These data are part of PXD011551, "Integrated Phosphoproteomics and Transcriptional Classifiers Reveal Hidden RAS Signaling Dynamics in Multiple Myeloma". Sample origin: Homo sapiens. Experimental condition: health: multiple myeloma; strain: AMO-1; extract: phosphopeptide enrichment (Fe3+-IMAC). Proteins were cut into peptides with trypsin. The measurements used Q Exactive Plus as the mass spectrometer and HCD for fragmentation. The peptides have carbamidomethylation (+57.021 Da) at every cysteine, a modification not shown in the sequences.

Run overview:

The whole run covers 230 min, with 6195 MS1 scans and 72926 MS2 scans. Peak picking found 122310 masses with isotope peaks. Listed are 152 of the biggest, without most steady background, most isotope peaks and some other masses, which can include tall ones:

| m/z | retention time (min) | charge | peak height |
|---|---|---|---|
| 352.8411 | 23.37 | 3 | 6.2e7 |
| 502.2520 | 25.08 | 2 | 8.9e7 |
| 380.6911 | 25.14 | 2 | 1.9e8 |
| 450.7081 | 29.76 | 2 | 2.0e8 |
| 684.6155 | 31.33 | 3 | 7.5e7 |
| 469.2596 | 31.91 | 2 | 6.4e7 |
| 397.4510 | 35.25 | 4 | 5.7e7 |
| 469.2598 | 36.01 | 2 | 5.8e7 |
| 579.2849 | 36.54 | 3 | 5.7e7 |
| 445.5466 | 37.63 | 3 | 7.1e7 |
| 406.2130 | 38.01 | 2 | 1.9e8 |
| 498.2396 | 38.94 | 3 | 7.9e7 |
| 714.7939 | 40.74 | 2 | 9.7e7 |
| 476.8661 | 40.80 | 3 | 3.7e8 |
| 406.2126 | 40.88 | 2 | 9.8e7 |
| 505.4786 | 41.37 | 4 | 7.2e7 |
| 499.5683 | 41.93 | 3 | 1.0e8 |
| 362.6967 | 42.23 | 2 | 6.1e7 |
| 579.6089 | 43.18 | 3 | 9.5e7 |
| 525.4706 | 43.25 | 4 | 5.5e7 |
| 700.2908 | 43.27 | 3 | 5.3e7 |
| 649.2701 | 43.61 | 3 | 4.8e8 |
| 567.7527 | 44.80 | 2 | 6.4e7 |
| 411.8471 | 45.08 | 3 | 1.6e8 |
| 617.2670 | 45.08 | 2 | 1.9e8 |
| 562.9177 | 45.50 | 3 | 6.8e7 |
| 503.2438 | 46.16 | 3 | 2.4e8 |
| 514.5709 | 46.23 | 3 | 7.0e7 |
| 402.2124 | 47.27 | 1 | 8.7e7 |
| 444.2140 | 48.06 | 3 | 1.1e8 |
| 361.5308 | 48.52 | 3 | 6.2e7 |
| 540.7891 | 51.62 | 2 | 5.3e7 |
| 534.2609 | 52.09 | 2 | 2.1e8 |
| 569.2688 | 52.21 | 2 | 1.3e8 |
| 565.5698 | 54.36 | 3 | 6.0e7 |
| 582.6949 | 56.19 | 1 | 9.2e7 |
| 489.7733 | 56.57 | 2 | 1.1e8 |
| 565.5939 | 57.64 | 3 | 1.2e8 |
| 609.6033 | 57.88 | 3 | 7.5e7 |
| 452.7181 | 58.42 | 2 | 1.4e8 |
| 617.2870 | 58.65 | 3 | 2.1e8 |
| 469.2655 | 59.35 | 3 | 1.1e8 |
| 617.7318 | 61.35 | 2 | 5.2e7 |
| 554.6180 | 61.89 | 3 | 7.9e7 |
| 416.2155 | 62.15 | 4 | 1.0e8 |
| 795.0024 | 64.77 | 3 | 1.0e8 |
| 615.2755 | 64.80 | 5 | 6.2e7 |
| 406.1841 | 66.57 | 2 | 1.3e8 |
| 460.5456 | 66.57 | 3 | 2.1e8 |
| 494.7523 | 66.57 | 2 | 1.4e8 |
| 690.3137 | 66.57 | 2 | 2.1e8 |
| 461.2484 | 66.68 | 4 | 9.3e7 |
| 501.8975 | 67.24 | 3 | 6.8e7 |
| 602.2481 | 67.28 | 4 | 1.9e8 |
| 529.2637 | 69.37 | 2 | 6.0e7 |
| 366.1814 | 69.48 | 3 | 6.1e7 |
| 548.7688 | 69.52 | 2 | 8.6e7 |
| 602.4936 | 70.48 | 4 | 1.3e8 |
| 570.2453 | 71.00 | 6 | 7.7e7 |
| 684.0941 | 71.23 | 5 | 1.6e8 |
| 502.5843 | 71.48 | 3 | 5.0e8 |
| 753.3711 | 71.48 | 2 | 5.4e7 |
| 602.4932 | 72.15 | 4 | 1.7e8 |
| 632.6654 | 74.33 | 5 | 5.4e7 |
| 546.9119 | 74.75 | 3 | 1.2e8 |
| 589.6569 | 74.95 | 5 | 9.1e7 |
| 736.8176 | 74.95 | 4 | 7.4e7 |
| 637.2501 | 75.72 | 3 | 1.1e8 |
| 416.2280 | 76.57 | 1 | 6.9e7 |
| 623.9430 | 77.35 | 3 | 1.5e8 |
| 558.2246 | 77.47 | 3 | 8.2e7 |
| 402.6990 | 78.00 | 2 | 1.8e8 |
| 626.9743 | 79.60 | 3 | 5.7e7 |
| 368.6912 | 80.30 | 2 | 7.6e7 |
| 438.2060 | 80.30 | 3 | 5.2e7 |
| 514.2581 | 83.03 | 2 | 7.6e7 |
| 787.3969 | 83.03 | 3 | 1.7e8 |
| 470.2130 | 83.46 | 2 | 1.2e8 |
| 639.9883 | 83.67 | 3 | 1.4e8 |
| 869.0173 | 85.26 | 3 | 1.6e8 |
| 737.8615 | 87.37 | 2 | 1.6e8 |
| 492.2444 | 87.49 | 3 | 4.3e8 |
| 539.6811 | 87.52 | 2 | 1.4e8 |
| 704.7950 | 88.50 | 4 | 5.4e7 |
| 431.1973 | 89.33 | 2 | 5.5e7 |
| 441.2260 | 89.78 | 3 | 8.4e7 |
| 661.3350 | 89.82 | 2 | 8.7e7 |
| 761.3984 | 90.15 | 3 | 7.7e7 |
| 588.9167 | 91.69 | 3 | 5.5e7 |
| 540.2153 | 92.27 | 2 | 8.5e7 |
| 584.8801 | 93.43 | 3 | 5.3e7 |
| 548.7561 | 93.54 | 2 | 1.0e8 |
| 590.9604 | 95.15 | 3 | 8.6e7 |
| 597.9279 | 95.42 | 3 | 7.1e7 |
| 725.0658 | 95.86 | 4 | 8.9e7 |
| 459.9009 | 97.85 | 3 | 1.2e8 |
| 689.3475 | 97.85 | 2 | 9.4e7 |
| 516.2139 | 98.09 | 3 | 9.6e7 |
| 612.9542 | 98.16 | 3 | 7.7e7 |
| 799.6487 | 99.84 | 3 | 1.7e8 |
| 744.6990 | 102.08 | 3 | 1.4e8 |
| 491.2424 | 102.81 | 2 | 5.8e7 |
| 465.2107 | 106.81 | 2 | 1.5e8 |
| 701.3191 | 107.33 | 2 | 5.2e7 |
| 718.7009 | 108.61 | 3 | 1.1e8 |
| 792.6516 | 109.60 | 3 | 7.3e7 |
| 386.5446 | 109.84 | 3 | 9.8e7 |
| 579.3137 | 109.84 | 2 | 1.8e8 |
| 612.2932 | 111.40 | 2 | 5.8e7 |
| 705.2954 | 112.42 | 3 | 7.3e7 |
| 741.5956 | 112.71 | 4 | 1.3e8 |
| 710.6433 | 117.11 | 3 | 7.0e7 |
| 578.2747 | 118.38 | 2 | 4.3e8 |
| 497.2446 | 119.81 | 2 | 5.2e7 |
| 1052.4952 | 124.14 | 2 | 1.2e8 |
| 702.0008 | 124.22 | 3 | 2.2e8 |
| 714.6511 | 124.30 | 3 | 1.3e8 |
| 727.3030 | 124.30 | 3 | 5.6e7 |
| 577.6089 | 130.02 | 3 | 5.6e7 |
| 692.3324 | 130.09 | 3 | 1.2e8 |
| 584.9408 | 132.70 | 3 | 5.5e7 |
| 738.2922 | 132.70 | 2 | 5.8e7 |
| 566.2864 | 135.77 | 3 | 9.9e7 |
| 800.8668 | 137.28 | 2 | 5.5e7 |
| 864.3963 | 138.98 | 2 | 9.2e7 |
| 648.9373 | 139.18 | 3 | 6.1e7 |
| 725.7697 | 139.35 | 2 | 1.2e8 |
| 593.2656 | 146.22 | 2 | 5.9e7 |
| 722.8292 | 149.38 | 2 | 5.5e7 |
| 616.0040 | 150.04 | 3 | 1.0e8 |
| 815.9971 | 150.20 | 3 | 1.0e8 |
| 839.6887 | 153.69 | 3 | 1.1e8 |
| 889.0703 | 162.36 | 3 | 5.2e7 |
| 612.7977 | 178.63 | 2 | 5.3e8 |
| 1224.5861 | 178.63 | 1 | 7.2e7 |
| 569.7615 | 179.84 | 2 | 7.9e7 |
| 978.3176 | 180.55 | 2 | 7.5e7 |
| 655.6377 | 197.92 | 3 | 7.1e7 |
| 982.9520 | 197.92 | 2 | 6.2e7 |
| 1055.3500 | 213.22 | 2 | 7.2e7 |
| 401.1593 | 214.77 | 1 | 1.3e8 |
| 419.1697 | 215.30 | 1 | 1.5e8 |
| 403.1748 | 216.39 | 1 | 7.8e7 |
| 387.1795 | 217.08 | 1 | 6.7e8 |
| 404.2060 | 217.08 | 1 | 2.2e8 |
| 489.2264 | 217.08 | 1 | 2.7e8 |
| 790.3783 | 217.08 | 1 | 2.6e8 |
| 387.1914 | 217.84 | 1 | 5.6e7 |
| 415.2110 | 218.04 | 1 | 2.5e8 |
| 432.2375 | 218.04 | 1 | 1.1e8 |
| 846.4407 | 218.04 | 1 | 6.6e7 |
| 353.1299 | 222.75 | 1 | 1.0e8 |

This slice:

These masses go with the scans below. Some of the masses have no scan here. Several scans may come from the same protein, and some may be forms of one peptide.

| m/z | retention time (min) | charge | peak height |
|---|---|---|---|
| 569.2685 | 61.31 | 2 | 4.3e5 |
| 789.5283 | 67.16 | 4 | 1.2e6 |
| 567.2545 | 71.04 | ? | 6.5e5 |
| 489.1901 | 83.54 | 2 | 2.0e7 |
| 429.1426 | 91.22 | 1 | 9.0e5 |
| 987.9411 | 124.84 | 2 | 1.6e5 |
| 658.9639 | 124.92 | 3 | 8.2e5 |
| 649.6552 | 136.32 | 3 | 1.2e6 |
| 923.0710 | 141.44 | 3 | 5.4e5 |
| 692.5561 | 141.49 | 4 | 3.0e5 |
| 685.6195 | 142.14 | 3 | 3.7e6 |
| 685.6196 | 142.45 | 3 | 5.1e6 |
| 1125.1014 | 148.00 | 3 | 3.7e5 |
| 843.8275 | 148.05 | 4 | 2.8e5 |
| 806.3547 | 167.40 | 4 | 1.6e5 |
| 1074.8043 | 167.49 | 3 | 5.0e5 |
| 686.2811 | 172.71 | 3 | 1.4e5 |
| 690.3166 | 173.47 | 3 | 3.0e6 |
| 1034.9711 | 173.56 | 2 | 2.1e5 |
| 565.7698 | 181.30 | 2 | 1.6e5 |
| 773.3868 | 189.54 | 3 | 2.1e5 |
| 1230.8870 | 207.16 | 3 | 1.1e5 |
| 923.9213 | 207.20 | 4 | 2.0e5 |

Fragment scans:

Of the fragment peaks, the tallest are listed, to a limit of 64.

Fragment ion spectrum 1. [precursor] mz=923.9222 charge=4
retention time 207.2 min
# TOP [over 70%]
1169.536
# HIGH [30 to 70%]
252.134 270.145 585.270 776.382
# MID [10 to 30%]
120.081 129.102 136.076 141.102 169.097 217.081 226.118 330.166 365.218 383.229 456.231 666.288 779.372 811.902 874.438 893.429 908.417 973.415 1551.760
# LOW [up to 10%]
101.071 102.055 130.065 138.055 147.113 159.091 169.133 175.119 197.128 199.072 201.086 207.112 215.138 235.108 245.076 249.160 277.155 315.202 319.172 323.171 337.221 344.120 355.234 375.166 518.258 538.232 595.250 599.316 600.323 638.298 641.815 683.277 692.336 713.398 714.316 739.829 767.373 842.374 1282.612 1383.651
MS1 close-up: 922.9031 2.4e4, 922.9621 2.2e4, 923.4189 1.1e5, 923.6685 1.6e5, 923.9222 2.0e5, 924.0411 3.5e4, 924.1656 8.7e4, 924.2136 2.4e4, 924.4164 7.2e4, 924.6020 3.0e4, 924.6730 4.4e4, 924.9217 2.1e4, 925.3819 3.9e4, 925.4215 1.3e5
Fragment assignments:
imm. Q: 101.071
imm. E: 102.055
imm. F: 120.081
imm. Y: 136.076
internal-AP-CO: 141.102
internal-AP: 169.097
internal-PV-CO: 169.133
y1+: 175.119
internal-PV: 197.128
internal-SE-H2O: 199.072
internal-SF-CO: 207.112
internal-TL: 215.138
internal-SE: 217.081
internal-SF: 235.108
internal-IY-CO: 249.160
internal-PAT-H2O: 252.134
internal-PAT: 270.145
internal-IY: 277.155
y3+: 319.172
internal-ISE: 330.166
internal-NND: 344.120
b4-H3PO4+: 375.166
internal-PATL: 383.229
y4+: 456.231
b5-H3PO4+: 538.232
y5+: 585.270
b6-H3PO4+: 595.250
y11++: 641.815
b7-H3PO4+: 666.288
y12++: 692.336
y6+: 714.316
y14-H2O++: 767.373
y14++: 776.382
b8-H3PO4+: 779.372
y15++: 811.902
y7+: 842.374
y16++: 893.429
b9-H3PO4+: 908.417
y8+: 973.415
y10+: 1169.536
y11+: 1282.612
y14+: 1551.760
Plausible peptides:
#1 ASFS[Phospho]YGALENNDNISEIYAPATLPVMQEEHGSR at M+2 | about even
#2 AS[Phospho]FSYGALENNDNISEIYAPATLPVMQEEHGSR at M+2 | about even
The doubt is over which residue is modified.

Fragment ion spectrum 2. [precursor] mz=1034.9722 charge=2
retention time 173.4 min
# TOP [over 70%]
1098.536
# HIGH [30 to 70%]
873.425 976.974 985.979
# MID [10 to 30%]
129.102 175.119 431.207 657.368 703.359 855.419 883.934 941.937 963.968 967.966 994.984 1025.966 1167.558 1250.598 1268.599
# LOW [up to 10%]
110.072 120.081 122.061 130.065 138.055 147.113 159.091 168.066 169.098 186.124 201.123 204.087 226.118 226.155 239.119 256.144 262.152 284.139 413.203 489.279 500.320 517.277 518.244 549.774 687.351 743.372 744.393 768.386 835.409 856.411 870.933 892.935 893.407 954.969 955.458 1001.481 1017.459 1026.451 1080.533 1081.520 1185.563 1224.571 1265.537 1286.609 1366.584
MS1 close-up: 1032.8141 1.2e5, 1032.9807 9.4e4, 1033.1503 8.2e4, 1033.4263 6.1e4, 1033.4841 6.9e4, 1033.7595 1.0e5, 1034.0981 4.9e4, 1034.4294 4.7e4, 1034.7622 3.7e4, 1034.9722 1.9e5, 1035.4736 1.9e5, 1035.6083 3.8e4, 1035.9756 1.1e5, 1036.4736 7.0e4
Fragment assignments:
imm. F: 120.081
imm. W: 159.091
internal-PA: 169.098
y1+: 175.119
internal-GK: 186.124
internal-LS: 201.123
a2+: 256.144
y2+: 262.152
b2+: 284.139
b3-H2O+: 413.203
b3+: 431.207
y4+: 489.279
internal-PFSGK: 517.277
b4+: 518.244
y10++: 549.774
y6+: 657.368
b6+: 703.359
y7+: 744.393
b16-H3PO4++: 855.419
b8-H3PO4+: 873.425
y17-H3PO4++: 892.935
y16++: 893.407
y17++: 941.937
precursor-H3PO4++: 985.979
y9+: 1001.481
precursor-H2O++: 1025.966
precursor-NH3++: 1026.451
y10-H2O+: 1080.533
y10-NH3+: 1081.520
y10+: 1098.536
y11-H3PO4+: 1167.558
y11+: 1265.537
y12-H3PO4+: 1268.599
y12+: 1366.584
Plausible peptides:
#1 WPFSGKTS[Phospho]PPCSPANLSR | almost certain

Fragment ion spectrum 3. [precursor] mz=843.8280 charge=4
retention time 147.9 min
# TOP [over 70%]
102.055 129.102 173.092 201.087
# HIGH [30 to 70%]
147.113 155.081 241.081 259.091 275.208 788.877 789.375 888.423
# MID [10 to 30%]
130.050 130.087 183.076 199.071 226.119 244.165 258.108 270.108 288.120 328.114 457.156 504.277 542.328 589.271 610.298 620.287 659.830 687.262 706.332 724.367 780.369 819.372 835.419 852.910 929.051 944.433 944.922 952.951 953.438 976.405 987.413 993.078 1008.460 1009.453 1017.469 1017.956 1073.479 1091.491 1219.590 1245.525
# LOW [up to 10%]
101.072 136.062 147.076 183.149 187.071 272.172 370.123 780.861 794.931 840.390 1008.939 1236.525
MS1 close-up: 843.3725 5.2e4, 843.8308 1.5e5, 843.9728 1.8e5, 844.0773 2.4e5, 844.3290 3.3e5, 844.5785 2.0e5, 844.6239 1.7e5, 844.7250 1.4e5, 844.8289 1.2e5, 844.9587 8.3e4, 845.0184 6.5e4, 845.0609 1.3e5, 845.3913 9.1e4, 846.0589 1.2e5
Fragment assignments:
imm. Q: 101.072
imm. E: 102.055
y1-H2O+: 129.102
y1-NH3+: 130.087
y1+: 147.113
a2+: 173.092
b2-H2O+: 183.076
b2+: 201.087
internal-EE-H2O: 241.081
internal-QE: 258.108
internal-EE: 259.091
b3-H2O+: 270.108
y2+: 275.208
b3+: 288.120
y4+: 504.277
y11++: 610.298
y12++: 659.830
b8-H3PO4+: 687.262
y6+: 706.332
y13++: 724.367
y14-NH3++: 780.369
y14++: 788.877
y14++ isotope: 789.375
y15++: 852.910
y16++: 888.423
y17-NH3++: 944.433
y17++: 952.951
y18-H2O++: 1008.460
y18-NH3++: 1008.939
y18++: 1017.469
y10-H2O+: 1073.479
y10+: 1091.491
y11+: 1219.590
y22-H3PO4++: 1245.525
Plausible peptides:
#1 AESSDS[Phospho]GAES[Phospho]EEEEAQEEVKGAEQSDNDKK | more likely than not
#2 AESS[Phospho]DSGAES[Phospho]EEEEAQEEVKGAEQSDNDKK | less likely
#3 AES[Phospho]SDSGAES[Phospho]EEEEAQEEVKGAEQSDNDKK | less likely
The doubt is over which residue is modified.

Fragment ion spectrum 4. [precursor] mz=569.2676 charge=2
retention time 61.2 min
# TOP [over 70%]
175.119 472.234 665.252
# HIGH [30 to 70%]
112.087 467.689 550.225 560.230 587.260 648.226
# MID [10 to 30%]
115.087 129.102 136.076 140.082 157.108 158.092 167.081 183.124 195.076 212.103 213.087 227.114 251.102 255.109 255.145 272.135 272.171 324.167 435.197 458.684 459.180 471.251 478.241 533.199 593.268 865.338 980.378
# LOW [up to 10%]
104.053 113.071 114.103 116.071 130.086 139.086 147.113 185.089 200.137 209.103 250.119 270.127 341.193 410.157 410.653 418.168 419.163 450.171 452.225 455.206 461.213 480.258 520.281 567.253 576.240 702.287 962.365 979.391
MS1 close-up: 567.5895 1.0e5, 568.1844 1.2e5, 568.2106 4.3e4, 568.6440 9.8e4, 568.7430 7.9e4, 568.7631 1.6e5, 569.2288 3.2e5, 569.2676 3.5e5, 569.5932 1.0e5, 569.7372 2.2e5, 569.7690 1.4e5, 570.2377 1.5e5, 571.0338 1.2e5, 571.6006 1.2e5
Fragment assignments: -
Plausible peptides: not identified

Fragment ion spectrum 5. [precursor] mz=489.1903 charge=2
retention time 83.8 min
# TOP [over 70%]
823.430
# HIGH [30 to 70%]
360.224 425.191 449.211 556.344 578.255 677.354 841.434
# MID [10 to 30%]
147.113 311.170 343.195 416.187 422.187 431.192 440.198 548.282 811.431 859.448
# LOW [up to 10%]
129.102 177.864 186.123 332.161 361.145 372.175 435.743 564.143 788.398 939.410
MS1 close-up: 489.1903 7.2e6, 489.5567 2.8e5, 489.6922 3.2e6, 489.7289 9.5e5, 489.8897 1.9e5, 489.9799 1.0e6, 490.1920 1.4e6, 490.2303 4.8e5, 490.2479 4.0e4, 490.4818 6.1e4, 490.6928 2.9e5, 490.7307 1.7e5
Fragment assignments:
y1-H2O+: 129.102
y1+: 147.113
internal-PVN: 311.170
y3-NH3+: 343.195
y3+: 360.224
precursor-H3PO4++: 440.198
y5+: 556.344
Plausible peptides:
#1 SS[Phospho]S[Phospho]PVNVK | about even
#2 S[Phospho]SS[Phospho]PVNVK | less likely
#3 S[Phospho]S[Phospho]SPVNVK | less likely
The doubt is over which residue is modified.

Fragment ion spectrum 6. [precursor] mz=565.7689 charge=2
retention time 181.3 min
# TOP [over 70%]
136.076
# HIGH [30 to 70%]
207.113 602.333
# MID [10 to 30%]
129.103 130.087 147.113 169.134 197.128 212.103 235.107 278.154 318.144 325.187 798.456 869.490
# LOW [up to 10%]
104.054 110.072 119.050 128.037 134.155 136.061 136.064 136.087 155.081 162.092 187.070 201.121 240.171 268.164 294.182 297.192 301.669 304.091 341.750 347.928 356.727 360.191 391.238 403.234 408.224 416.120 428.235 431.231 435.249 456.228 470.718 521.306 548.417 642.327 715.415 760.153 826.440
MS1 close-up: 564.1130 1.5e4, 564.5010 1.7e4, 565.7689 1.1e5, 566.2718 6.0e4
Fragment assignments:
imm. M: 104.054
y1-H2O+: 129.103
y1-NH3+: 130.087
imm. Y: 136.076
y1+: 147.113
a2+: 207.113
internal-PN: 212.103
b2+: 235.107
y2+: 278.154
y5++: 301.669
b3-H3PO4+: 318.144
internal-LPN: 325.187
y3+: 391.238
b3+: 416.120
b4-H3PO4+: 431.231
y8-H3PO4++: 435.249
internal-PNIM: 456.228
y5+: 602.333
b6-H3PO4+: 642.327
y6+: 715.415
y7-H3PO4+: 798.456
y8-H3PO4+: 869.490
Plausible peptides:
#1 YAT[Phospho]LPNIMK | almost certain

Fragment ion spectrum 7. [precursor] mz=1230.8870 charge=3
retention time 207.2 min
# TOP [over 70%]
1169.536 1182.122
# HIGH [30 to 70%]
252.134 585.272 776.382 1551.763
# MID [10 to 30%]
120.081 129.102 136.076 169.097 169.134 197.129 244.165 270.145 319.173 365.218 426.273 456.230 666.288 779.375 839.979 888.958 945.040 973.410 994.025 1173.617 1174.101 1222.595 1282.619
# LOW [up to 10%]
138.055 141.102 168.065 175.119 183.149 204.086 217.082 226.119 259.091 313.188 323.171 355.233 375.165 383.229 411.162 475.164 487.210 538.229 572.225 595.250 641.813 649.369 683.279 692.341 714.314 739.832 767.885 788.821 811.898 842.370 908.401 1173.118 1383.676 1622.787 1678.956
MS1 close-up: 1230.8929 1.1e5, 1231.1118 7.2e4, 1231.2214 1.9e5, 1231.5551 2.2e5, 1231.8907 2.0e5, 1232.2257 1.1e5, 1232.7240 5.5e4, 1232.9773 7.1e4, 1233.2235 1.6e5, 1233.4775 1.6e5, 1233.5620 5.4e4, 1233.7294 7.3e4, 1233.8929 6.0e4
Fragment assignments:
imm. F: 120.081
imm. Y: 136.076
internal-AP-CO: 141.102
internal-AP: 169.097
internal-PV-CO: 169.134
y1+: 175.119
internal-PV: 197.129
internal-SE: 217.082
internal-PAT-H2O: 252.134
internal-EE: 259.091
internal-PAT: 270.145
y3+: 319.173
b4-H3PO4+: 375.165
internal-PATL: 383.229
internal-EHGS: 411.162
y4+: 456.230
y8++: 487.210
b5-H3PO4+: 538.229
y5+: 585.272
b6-H3PO4+: 595.250
y11++: 641.813
b7-H3PO4+: 666.288
y12++: 692.341
y6+: 714.314
y14++: 776.382
b8-H3PO4+: 779.375
y15++: 811.898
y7+: 842.370
y8+: 973.410
y10+: 1169.536
y11+: 1282.619
y12+: 1383.676
y14+: 1551.763
y15+: 1622.787
Plausible peptides:
#1 ASFS[Phospho]YGALENNDNISEIYAPATLPVMQEEHGSR | about even
#2 AS[Phospho]FSYGALENNDNISEIYAPATLPVMQEEHGSR | less likely
The doubt is over which residue is modified.

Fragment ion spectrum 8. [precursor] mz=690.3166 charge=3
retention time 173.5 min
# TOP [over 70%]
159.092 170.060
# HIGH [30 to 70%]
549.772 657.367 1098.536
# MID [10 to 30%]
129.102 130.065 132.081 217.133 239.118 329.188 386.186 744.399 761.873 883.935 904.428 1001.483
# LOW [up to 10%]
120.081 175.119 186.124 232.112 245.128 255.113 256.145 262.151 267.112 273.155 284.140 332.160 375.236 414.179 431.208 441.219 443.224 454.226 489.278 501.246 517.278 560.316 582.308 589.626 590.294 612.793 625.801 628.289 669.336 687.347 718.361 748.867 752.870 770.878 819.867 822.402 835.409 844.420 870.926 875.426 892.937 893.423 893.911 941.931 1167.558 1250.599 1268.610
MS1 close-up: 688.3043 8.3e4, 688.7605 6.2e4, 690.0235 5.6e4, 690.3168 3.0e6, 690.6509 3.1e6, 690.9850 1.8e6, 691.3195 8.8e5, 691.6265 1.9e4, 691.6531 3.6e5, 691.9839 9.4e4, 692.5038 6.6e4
Same neutral mass as scan 2, at another charge and at about the same time. The peaks in common include that scan's y2+, y4+, y6+, y7+, y9+, y10+, y10++ and y17++.
Fragment assignments:
imm. F: 120.081
imm. W: 159.092
y1+: 175.119
internal-GK: 186.124
internal-PF-CO: 217.133
internal-PF: 245.128
a2+: 256.145
y2+: 262.151
internal-SGK: 273.155
b2+: 284.140
y6++: 329.188
internal-PFS: 332.160
y3+: 375.236
b3+: 431.208
y4+: 489.278
y9++: 501.246
internal-PFSGK: 517.278
y10++: 549.772
y5+: 560.316
y17+++: 628.289
y6+: 657.367
y7+: 744.399
y15-H3PO4++: 770.878
y15++: 819.867
y16-H3PO4++: 844.420
y17-H3PO4++: 892.937
y8+: 904.428
y17++: 941.931
y9+: 1001.483
y10+: 1098.536
y11-H3PO4+: 1167.558
y12-H3PO4+: 1268.610
Plausible peptides:
#1 WPFSGKTS[Phospho]PPCSPANLSR | highly likely

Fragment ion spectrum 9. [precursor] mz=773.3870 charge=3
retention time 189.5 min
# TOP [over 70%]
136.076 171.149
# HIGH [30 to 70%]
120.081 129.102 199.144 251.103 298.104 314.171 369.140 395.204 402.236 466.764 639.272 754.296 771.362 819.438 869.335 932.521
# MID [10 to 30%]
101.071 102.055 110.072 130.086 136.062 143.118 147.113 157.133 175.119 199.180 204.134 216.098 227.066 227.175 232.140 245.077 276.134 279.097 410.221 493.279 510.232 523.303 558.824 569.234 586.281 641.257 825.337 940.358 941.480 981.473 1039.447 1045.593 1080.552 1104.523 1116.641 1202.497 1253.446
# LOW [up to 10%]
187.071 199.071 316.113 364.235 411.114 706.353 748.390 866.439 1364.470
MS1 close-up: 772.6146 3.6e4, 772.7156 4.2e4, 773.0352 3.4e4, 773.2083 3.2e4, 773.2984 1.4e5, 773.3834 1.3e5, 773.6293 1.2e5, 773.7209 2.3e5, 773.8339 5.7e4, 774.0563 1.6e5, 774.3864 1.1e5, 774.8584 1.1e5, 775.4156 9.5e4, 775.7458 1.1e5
Fragment assignments:
imm. Q: 101.071
imm. E: 102.055
imm. H: 110.072
y1-H2O+: 129.102
y1-NH3+: 130.086
imm. Y: 136.076
y1+: 147.113
a2+: 199.180
y2+: 204.134
b2+: 227.175
b3+: 364.235
y4+: 402.236
b8++: 410.221
b9++: 466.764
b4+: 493.279
b10++: 523.303
b11++: 558.824
y5+: 569.234
y6-H3PO4+: 586.281
b7+: 748.390
y8-H3PO4+: 771.362
b8+: 819.438
y8+: 869.335
b9+: 932.521
y10-H3PO4+: 941.480
y10+: 1039.447
b10+: 1045.593
y11-H3PO4+: 1104.523
b11+: 1116.641
y11+: 1202.497
Plausible peptides:
#1 LIHEPSAALLAYGIGQDS[Phospho]PTGK | almost certain

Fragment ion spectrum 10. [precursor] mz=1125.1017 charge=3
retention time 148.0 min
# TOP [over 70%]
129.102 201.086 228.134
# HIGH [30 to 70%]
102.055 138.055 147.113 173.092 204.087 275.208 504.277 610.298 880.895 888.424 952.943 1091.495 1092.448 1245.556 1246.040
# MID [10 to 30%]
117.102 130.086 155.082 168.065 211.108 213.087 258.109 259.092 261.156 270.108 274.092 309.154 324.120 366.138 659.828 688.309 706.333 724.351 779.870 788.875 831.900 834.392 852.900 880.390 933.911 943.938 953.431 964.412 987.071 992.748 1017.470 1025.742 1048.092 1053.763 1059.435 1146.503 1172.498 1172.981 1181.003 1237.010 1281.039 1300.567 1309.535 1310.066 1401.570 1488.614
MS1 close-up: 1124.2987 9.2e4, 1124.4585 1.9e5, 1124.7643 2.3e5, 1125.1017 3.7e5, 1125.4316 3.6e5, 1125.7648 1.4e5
Fragment assignments:
imm. E: 102.055
y1-H2O+: 129.102
y1-NH3+: 130.086
y1+: 147.113
a2+: 173.092
b2+: 201.086
internal-QE: 258.109
internal-EE: 259.092
b3-H2O+: 270.108
y2+: 275.208
y4+: 504.277
y11++: 610.298
y12++: 659.828
y6+: 706.333
y13++: 724.351
y14-H2O++: 779.870
y14++: 788.875
y7+: 834.392
y15++: 852.900
y16++: 888.424
y17-H2O++: 943.938
y17++: 952.943
y18++: 1017.470
y10+: 1091.495
y20++: 1146.503
y21-H3PO4++: 1181.003
Plausible peptides:
#1 AESSDS[Phospho]GAES[Phospho]EEEEAQEEVKGAEQSDNDKK at M+1 | less likely
#2 AES[Phospho]SDSGAES[Phospho]EEEEAQEEVKGAEQSDNDKK at M+1 | less likely
#3 AESS[Phospho]DSGAES[Phospho]EEEEAQEEVKGAEQSDNDKK at M+1 | less likely
The doubt is over which residue is modified.

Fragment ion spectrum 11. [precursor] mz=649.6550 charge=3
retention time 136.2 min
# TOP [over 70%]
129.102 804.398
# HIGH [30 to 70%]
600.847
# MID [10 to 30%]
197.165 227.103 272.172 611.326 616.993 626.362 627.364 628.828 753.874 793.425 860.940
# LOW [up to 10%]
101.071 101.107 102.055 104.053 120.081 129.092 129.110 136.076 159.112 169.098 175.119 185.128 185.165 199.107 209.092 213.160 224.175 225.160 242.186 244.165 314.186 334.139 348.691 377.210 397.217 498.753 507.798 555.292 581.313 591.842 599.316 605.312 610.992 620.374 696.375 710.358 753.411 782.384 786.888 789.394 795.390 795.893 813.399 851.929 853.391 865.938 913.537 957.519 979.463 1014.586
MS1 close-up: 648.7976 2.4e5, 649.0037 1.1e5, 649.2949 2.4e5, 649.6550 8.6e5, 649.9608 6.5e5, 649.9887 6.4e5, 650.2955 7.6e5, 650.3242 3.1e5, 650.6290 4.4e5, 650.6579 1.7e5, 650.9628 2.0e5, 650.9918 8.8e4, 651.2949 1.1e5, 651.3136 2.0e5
Fragment assignments:
imm. Q: 101.071
a1+: 101.107
imm. E: 102.055
imm. F: 120.081
imm. Y: 136.076
y1+: 175.119
b2-H2O+: 224.175
b2-NH3+: 225.160
b2+: 242.186
y2+: 272.172
y5++: 314.186
y7-H3PO4++: 377.210
y9-H3PO4++: 498.753
y10-H3PO4++: 555.292
precursor-H3PO4+++: 616.993
y5+: 627.364
y11-H3PO4++: 628.828
y12-H3PO4++: 710.358
y7-H3PO4+: 753.411
y13-H3PO4++: 753.874
b14-H3PO4++: 789.394
y14-H3PO4++: 804.398
y14++: 853.391
y15-H3PO4++: 860.940
Plausible peptides:
#1 KITSYFLNEGS[Phospho]QARPR | almost certain

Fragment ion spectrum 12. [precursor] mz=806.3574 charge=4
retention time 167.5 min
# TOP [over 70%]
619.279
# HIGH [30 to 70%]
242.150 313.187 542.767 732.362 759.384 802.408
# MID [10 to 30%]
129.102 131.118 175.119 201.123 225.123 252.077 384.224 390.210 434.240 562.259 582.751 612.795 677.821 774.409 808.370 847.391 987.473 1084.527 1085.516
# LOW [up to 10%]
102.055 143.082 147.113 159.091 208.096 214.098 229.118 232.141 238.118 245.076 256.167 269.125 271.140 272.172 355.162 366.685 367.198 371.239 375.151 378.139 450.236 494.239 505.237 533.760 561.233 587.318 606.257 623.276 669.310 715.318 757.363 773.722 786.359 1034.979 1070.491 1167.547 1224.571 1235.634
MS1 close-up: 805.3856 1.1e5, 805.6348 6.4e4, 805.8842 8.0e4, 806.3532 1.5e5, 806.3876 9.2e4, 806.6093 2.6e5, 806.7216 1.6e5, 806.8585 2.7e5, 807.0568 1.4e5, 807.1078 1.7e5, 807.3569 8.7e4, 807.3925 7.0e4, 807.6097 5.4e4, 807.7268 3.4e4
Fragment assignments:
imm. E: 102.055
internal-AA: 143.082
y1+: 175.119
internal-LD-CO: 201.123
b2-NH3+: 225.123
internal-LD: 229.118
y2+: 232.141
b2+: 242.150
internal-DE: 245.076
internal-AAL: 256.167
internal-PGN: 269.125
internal-QAA: 271.140
b3+: 313.187
y8++: 366.685
b4-NH3+: 367.198
b4+: 384.224
y4+: 390.210
y5+: 505.237
y6+: 562.259
y7+: 619.279
y15-H3PO4++: 677.821
y8+: 732.362
y9+: 847.391
y22-H3PO4++: 1034.979
y23-H3PO4++: 1070.491
Plausible peptides:
#1 LQAALDDEEAGGRPAM[Oxidation]EPGNGS[Phospho]LDLGGDSAGR | highly likely

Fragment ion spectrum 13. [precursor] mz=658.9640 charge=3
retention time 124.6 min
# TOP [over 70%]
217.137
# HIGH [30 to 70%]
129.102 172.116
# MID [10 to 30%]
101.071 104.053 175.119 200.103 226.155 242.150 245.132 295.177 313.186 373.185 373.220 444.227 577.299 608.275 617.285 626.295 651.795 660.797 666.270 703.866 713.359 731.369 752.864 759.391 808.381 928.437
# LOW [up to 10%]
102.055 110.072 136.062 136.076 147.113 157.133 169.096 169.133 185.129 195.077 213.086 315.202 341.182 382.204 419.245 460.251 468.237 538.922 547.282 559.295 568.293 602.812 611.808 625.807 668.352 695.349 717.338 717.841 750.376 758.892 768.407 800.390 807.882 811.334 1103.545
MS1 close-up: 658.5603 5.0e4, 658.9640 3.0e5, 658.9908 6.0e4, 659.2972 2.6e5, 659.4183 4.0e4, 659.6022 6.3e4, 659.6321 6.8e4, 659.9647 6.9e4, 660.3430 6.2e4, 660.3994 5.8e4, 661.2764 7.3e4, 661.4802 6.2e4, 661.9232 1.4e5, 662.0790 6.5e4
Fragment assignments:
imm. Q: 101.071
imm. M: 104.053
internal-AI-CO: 157.133
y1+: 175.119
internal-AI: 185.129
internal-QA: 200.103
a2+: 217.137
internal-PK: 226.155
internal-LQ: 242.150
b2+: 245.132
internal-LQA: 313.186
y3+: 373.220
b4+: 444.227
y4+: 460.251
y5+: 547.282
y11-H3PO4++: 577.299
y6-NH3+: 617.285
y11++: 626.295
y12-H3PO4++: 660.797
y7-H2O+: 713.359
y13-H3PO4++: 717.338
y13-H3PO4++ isotope: 717.841
y7+: 731.369
y14-H3PO4++: 752.864
y8-H3PO4+: 800.390
Plausible peptides:
#1 MLQAIS[Phospho]PKQS[Phospho]PSSSPTR | highly likely

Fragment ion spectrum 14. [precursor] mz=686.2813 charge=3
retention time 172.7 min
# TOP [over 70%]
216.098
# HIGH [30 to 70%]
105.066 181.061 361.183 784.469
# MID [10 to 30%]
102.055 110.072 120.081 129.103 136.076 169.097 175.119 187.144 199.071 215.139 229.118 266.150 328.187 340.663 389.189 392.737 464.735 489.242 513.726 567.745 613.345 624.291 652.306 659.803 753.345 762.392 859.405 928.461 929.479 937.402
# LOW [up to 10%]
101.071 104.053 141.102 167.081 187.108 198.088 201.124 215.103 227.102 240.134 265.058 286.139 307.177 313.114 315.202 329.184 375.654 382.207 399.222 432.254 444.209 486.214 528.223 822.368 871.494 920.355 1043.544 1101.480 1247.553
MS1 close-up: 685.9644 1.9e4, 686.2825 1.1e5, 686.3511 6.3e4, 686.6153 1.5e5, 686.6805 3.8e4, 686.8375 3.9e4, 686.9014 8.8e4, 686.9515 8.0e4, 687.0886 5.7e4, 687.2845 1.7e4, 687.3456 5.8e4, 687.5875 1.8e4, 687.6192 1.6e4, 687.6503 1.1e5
Fragment assignments:
imm. Q: 101.071
imm. E: 102.055
imm. Y: 136.076
y1+: 175.119
b2-H2O+: 198.088
b2-NH3+: 199.071
b2+: 216.098
internal-DVA: 286.139
internal-IDV: 328.187
b3+: 329.184
y3+: 361.183
internal-IDVA: 399.222
b4+: 444.209
y4+: 489.242
y5+: 652.306
y7-H3PO4+: 822.368
y7+: 920.355
y8-H3PO4+: 937.402
Plausible peptides:
#1 SQIDVALS[Phospho]QDS[Phospho]TYQGER | highly likely

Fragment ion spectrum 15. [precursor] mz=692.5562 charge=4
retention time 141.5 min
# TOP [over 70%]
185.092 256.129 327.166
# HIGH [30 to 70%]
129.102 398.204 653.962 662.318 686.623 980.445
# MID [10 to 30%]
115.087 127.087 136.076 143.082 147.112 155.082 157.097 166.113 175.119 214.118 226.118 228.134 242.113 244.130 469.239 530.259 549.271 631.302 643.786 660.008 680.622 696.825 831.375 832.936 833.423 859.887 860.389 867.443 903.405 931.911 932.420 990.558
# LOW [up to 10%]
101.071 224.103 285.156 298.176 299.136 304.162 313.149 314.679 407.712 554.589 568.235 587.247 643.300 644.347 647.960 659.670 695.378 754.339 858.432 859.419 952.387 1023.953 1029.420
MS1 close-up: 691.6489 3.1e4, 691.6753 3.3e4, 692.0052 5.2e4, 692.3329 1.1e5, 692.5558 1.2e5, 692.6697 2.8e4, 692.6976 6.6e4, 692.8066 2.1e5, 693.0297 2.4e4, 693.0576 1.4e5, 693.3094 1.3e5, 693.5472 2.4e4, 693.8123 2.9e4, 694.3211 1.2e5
Fragment assignments:
internal-AA-CO: 115.087
internal-GP-CO: 127.087
internal-AA: 143.082
internal-GP: 155.082
a2+: 157.097
y2++: 166.113
y1+: 175.119
b2+: 185.092
internal-AAA: 214.118
internal-GPS-H2O: 224.103
internal-AGP: 226.118
a3+: 228.134
internal-GPS: 242.113
b3+: 256.129
internal-AAAA: 285.156
internal-PGSG: 299.136
internal-AGPS: 313.149
y5++: 314.679
b4+: 327.166
b5+: 398.204
y7++: 407.712
b6+: 469.239
y10++: 549.271
y16+++: 587.247
y12++: 662.318
y20+++: 686.623
y13-H3PO4++: 696.825
y14-H3PO4++: 754.339
y16-H3PO4++: 831.375
y17-H3PO4++: 859.887
y17-H3PO4++ isotope: 860.389
y18-H3PO4++: 903.405
y19-H3PO4++: 931.911
y19-H3PO4++ isotope: 932.420
y18++: 952.387
y20-H3PO4++: 980.445
y21-H3PO4++: 1023.953
Plausible peptides:
#1 [Acetyl]-AAAAAAGPSPGSGPGDS[Phospho]PEGPEGEAPERR | almost certain

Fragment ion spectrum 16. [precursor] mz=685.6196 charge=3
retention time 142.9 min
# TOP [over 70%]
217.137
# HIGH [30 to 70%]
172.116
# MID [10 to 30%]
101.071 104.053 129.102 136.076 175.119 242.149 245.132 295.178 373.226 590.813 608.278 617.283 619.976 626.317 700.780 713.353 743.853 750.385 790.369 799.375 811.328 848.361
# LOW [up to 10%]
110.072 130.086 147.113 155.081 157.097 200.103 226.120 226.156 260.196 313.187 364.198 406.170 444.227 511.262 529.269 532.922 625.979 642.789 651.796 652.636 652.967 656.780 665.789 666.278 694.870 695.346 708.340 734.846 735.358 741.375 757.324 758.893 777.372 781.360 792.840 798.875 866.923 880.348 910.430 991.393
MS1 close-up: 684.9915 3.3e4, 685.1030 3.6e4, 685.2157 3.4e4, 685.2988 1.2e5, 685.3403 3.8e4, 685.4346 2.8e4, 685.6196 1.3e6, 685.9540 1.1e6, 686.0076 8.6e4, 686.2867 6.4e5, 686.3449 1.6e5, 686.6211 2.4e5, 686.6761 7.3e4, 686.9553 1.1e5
Relative to scan 13, this peptide measures about 79.97 Da heavier. Shared peaks include that scan's b2+, b4+, y1+ and y3+. Moved by the same mass, divided by the ion's charge: that scan's y7+ to 811.328, y11++ to 666.278.
Fragment assignments:
imm. Q: 101.071
imm. M: 104.053
y1+: 175.119
internal-QA: 200.103
a2+: 217.137
internal-PK: 226.156
internal-LQ: 242.149
b2+: 245.132
internal-LQA: 313.187
y3+: 373.226
y7++: 406.170
b4+: 444.227
y5-H3PO4+: 529.269
y11-H3PO4++: 617.283
precursor-H3PO4+++: 652.967
y11++: 666.278
y12-H3PO4++: 700.780
y7-H3PO4+: 713.353
y13-H3PO4++: 757.324
b14-H3PO4++: 792.840
y7+: 811.328
y8-H3PO4+: 880.348
Plausible peptides:
#1 MLQAIS[Phospho]PKQS[Phospho]PSSS[Phospho]PTR | more likely than not
#2 MLQAIS[Phospho]PKQS[Phospho]PSS[Phospho]SPTR | less likely
#3 MLQAIS[Phospho]PKQS[Phospho]PS[Phospho]SSPTR | less likely
The doubt is over which residue is modified.

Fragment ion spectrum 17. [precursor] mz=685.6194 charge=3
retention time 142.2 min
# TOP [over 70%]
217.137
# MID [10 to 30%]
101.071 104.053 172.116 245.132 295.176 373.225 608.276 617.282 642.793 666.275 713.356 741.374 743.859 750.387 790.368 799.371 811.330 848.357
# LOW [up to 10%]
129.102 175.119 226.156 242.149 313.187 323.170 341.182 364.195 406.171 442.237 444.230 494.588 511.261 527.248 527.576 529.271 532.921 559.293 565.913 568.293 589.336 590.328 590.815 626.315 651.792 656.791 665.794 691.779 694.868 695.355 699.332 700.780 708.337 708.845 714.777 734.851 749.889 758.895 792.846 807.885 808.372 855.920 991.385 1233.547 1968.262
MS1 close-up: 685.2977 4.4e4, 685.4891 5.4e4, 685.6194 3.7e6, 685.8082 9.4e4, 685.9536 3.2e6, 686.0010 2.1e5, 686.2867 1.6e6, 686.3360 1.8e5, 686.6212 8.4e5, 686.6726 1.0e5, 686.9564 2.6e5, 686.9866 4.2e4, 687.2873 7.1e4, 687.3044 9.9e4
Compared with scan 13, the neutral mass is about 79.97 Da heavier. The peaks in common include scan 13's b2+, b4+, y1+ and y3+. Moved by the same mass, divided by the ion's charge: scan 13's y7+ to 811.330, y11++ to 666.275.
Fragment assignments:
imm. Q: 101.071
imm. M: 104.053
y1+: 175.119
a2+: 217.137
internal-PK: 226.156
internal-LQ: 242.149
b2+: 245.132
internal-LQA: 313.187
y3+: 373.225
y7++: 406.171
y4-H3PO4+: 442.237
b4+: 444.230
y5-H3PO4+: 529.271
y11-H3PO4++: 617.282
y11++: 666.275
y12-H3PO4++: 700.780
y7-H3PO4+: 713.356
y7+: 811.330
y11-H3PO4+: 1233.547
Plausible peptides:
#1 MLQAIS[Phospho]PKQS[Phospho]PSSS[Phospho]PTR | highly likely
#2 MLQAIS[Phospho]PKQS[Phospho]PSS[Phospho]SPTR | less likely
The doubt is over which residue is modified.

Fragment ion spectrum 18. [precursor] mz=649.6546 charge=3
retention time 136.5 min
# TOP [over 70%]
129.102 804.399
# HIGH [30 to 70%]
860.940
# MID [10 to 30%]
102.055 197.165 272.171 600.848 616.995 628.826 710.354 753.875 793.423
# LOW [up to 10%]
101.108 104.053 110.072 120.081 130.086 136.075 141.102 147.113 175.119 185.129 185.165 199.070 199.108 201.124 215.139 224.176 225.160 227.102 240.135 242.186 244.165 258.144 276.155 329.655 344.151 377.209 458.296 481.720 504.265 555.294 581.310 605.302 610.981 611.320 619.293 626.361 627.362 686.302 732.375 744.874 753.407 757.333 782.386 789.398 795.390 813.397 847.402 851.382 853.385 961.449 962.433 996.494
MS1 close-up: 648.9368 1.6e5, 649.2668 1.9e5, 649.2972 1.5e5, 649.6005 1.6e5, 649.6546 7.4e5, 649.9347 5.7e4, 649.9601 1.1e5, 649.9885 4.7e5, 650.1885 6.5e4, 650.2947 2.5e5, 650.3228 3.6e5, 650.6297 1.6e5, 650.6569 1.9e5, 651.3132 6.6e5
The same precursor as scan 11 and at about the same time. Recurring here: that scan's b2+, y1+, y2+, y5+ and y14++.
Fragment assignments:
a1+: 101.108
imm. E: 102.055
imm. F: 120.081
imm. Y: 136.075
y1+: 175.119
internal-IT: 215.139
b2-H2O+: 224.176
b2-NH3+: 225.160
b2+: 242.186
y2+: 272.171
y7-H3PO4++: 377.209
y10-H3PO4++: 555.294
precursor-H3PO4+++: 616.995
y5+: 627.362
y11-H3PO4++: 628.826
y12-H3PO4++: 710.354
y7-H3PO4+: 753.407
y13-H3PO4++: 753.875
b14-H3PO4++: 789.398
y14-H3PO4++: 804.399
y7+: 851.382
y14++: 853.385
y15-H3PO4++: 860.940
y9-H3PO4+: 996.494
Plausible peptides:
#1 KITSYFLNEGS[Phospho]QARPR | almost certain

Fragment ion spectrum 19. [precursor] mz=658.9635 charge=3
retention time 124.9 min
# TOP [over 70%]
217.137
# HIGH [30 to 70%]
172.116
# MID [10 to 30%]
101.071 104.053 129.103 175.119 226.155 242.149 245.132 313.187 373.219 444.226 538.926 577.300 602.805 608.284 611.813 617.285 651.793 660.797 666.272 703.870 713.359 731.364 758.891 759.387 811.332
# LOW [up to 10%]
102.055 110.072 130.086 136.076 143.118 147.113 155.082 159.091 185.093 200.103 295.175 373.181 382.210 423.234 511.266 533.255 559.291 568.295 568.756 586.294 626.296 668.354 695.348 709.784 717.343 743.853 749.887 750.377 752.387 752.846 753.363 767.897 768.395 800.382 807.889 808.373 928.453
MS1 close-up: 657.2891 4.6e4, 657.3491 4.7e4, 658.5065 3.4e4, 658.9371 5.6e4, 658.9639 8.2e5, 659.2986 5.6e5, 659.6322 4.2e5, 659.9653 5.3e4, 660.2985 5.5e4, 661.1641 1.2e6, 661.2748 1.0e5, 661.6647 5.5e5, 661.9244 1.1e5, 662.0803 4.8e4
Fragment assignments:
imm. Q: 101.071
imm. M: 104.053
y1+: 175.119
internal-SP: 185.093
internal-QA: 200.103
a2+: 217.137
internal-PK: 226.155
internal-LQ: 242.149
b2+: 245.132
internal-LQA: 313.187
y3+: 373.219
b4+: 444.226
y10-H3PO4++: 568.756
y11-H3PO4++: 617.285
y12-H3PO4++: 660.797
y11++: 666.272
y12++: 709.784
y7-H3PO4+: 713.359
y13-H3PO4++: 717.343
b14-H3PO4++: 752.846
y7+: 811.332
Plausible peptides:
#1 MLQAISPKQS[Phospho]PSSS[Phospho]PTR | less likely
#2 MLQAIS[Phospho]PKQSPSSS[Phospho]PTR | less likely
#3 MLQAIS[Phospho]PKQS[Phospho]PSSSPTR | less likely
#4 MLQAISPKQS[Phospho]PSS[Phospho]SPTR | less likely
The doubt is over which residue is modified.

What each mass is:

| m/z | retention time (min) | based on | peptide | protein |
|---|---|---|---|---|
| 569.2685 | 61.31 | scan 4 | no label | - |
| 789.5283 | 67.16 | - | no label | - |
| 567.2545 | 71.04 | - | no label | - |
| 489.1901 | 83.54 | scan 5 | SS[Phospho]S[Phospho]PVNVK (site uncertain) | HNRNPU |
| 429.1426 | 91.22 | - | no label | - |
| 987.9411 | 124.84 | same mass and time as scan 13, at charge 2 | MLQAIS[Phospho]PKQS[Phospho]PSSSPTR | PCYT1A |
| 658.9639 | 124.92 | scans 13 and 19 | MLQAIS[Phospho]PKQS[Phospho]PSSSPTR | PCYT1A |
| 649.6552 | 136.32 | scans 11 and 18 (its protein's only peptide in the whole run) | KITSYFLNEGS[Phospho]QARPR | RNASEH2A (rests on one peptide) |
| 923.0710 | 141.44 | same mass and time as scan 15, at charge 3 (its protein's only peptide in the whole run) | [Acetyl]-AAAAAAGPSPGSGPGDS[Phospho]PEGPEGEAPERR | VPS51 (rests on one peptide) |
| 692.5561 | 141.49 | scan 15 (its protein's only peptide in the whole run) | [Acetyl]-AAAAAAGPSPGSGPGDS[Phospho]PEGPEGEAPERR | VPS51 (rests on one peptide) |
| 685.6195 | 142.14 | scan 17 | MLQAIS[Phospho]PKQS[Phospho]PSSS[Phospho]PTR (site uncertain) | PCYT1A |
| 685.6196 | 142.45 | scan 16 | MLQAIS[Phospho]PKQS[Phospho]PSSS[Phospho]PTR (site uncertain) | PCYT1A |
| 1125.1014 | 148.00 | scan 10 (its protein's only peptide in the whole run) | AESSDS[Phospho]GAES[Phospho]EEEEAQEEVKGAEQSDNDKK at M+1 (site uncertain) | ACBD5 (rests on one peptide) |
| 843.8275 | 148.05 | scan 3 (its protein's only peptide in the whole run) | AESSDS[Phospho]GAES[Phospho]EEEEAQEEVKGAEQSDNDKK (site uncertain) | ACBD5 (rests on one peptide) |
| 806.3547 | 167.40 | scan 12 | LQAALDDEEAGGRPAM[Oxidation]EPGNGS[Phospho]LDLGGDSAGR | HNRNPU |
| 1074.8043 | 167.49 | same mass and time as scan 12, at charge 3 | LQAALDDEEAGGRPAM[Oxidation]EPGNGS[Phospho]LDLGGDSAGR | HNRNPU |
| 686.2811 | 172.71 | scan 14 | SQIDVALS[Phospho]QDS[Phospho]TYQGER | UPF1 |
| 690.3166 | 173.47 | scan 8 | WPFSGKTS[Phospho]PPCSPANLSR | PCYT1A |
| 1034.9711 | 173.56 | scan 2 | WPFSGKTS[Phospho]PPCSPANLSR | PCYT1A |
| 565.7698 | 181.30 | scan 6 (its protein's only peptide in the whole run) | YAT[Phospho]LPNIMK | ETFB (rests on one peptide) |
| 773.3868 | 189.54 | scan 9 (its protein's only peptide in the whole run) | LIHEPSAALLAYGIGQDS[Phospho]PTGK | HSPA14 (rests on one peptide) |
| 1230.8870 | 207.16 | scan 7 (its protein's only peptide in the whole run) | ASFS[Phospho]YGALENNDNISEIYAPATLPVMQEEHGSR (site uncertain) | NIPAL3 (rests on one peptide) |
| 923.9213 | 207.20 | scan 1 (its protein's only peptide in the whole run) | ASFS[Phospho]YGALENNDNISEIYAPATLPVMQEEHGSR at M+2 (site uncertain) | NIPAL3 (rests on one peptide) |

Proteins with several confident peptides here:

- Scans 2, 8, 13, 16 and 17: 2 peptides of Choline-phosphate cytidylyltransferase A (PCYT1A, P49585). These scans cover residues 310-326 and 336-353 of its 367 residues. Scan 19 may belong here too.
- Scans 5 and 12: 2 peptides of Heterogeneous nuclear ribonucleoprotein U (HNRNPU, Q00839). These scans cover residues 2-9 and 38-69 of its 825 residues.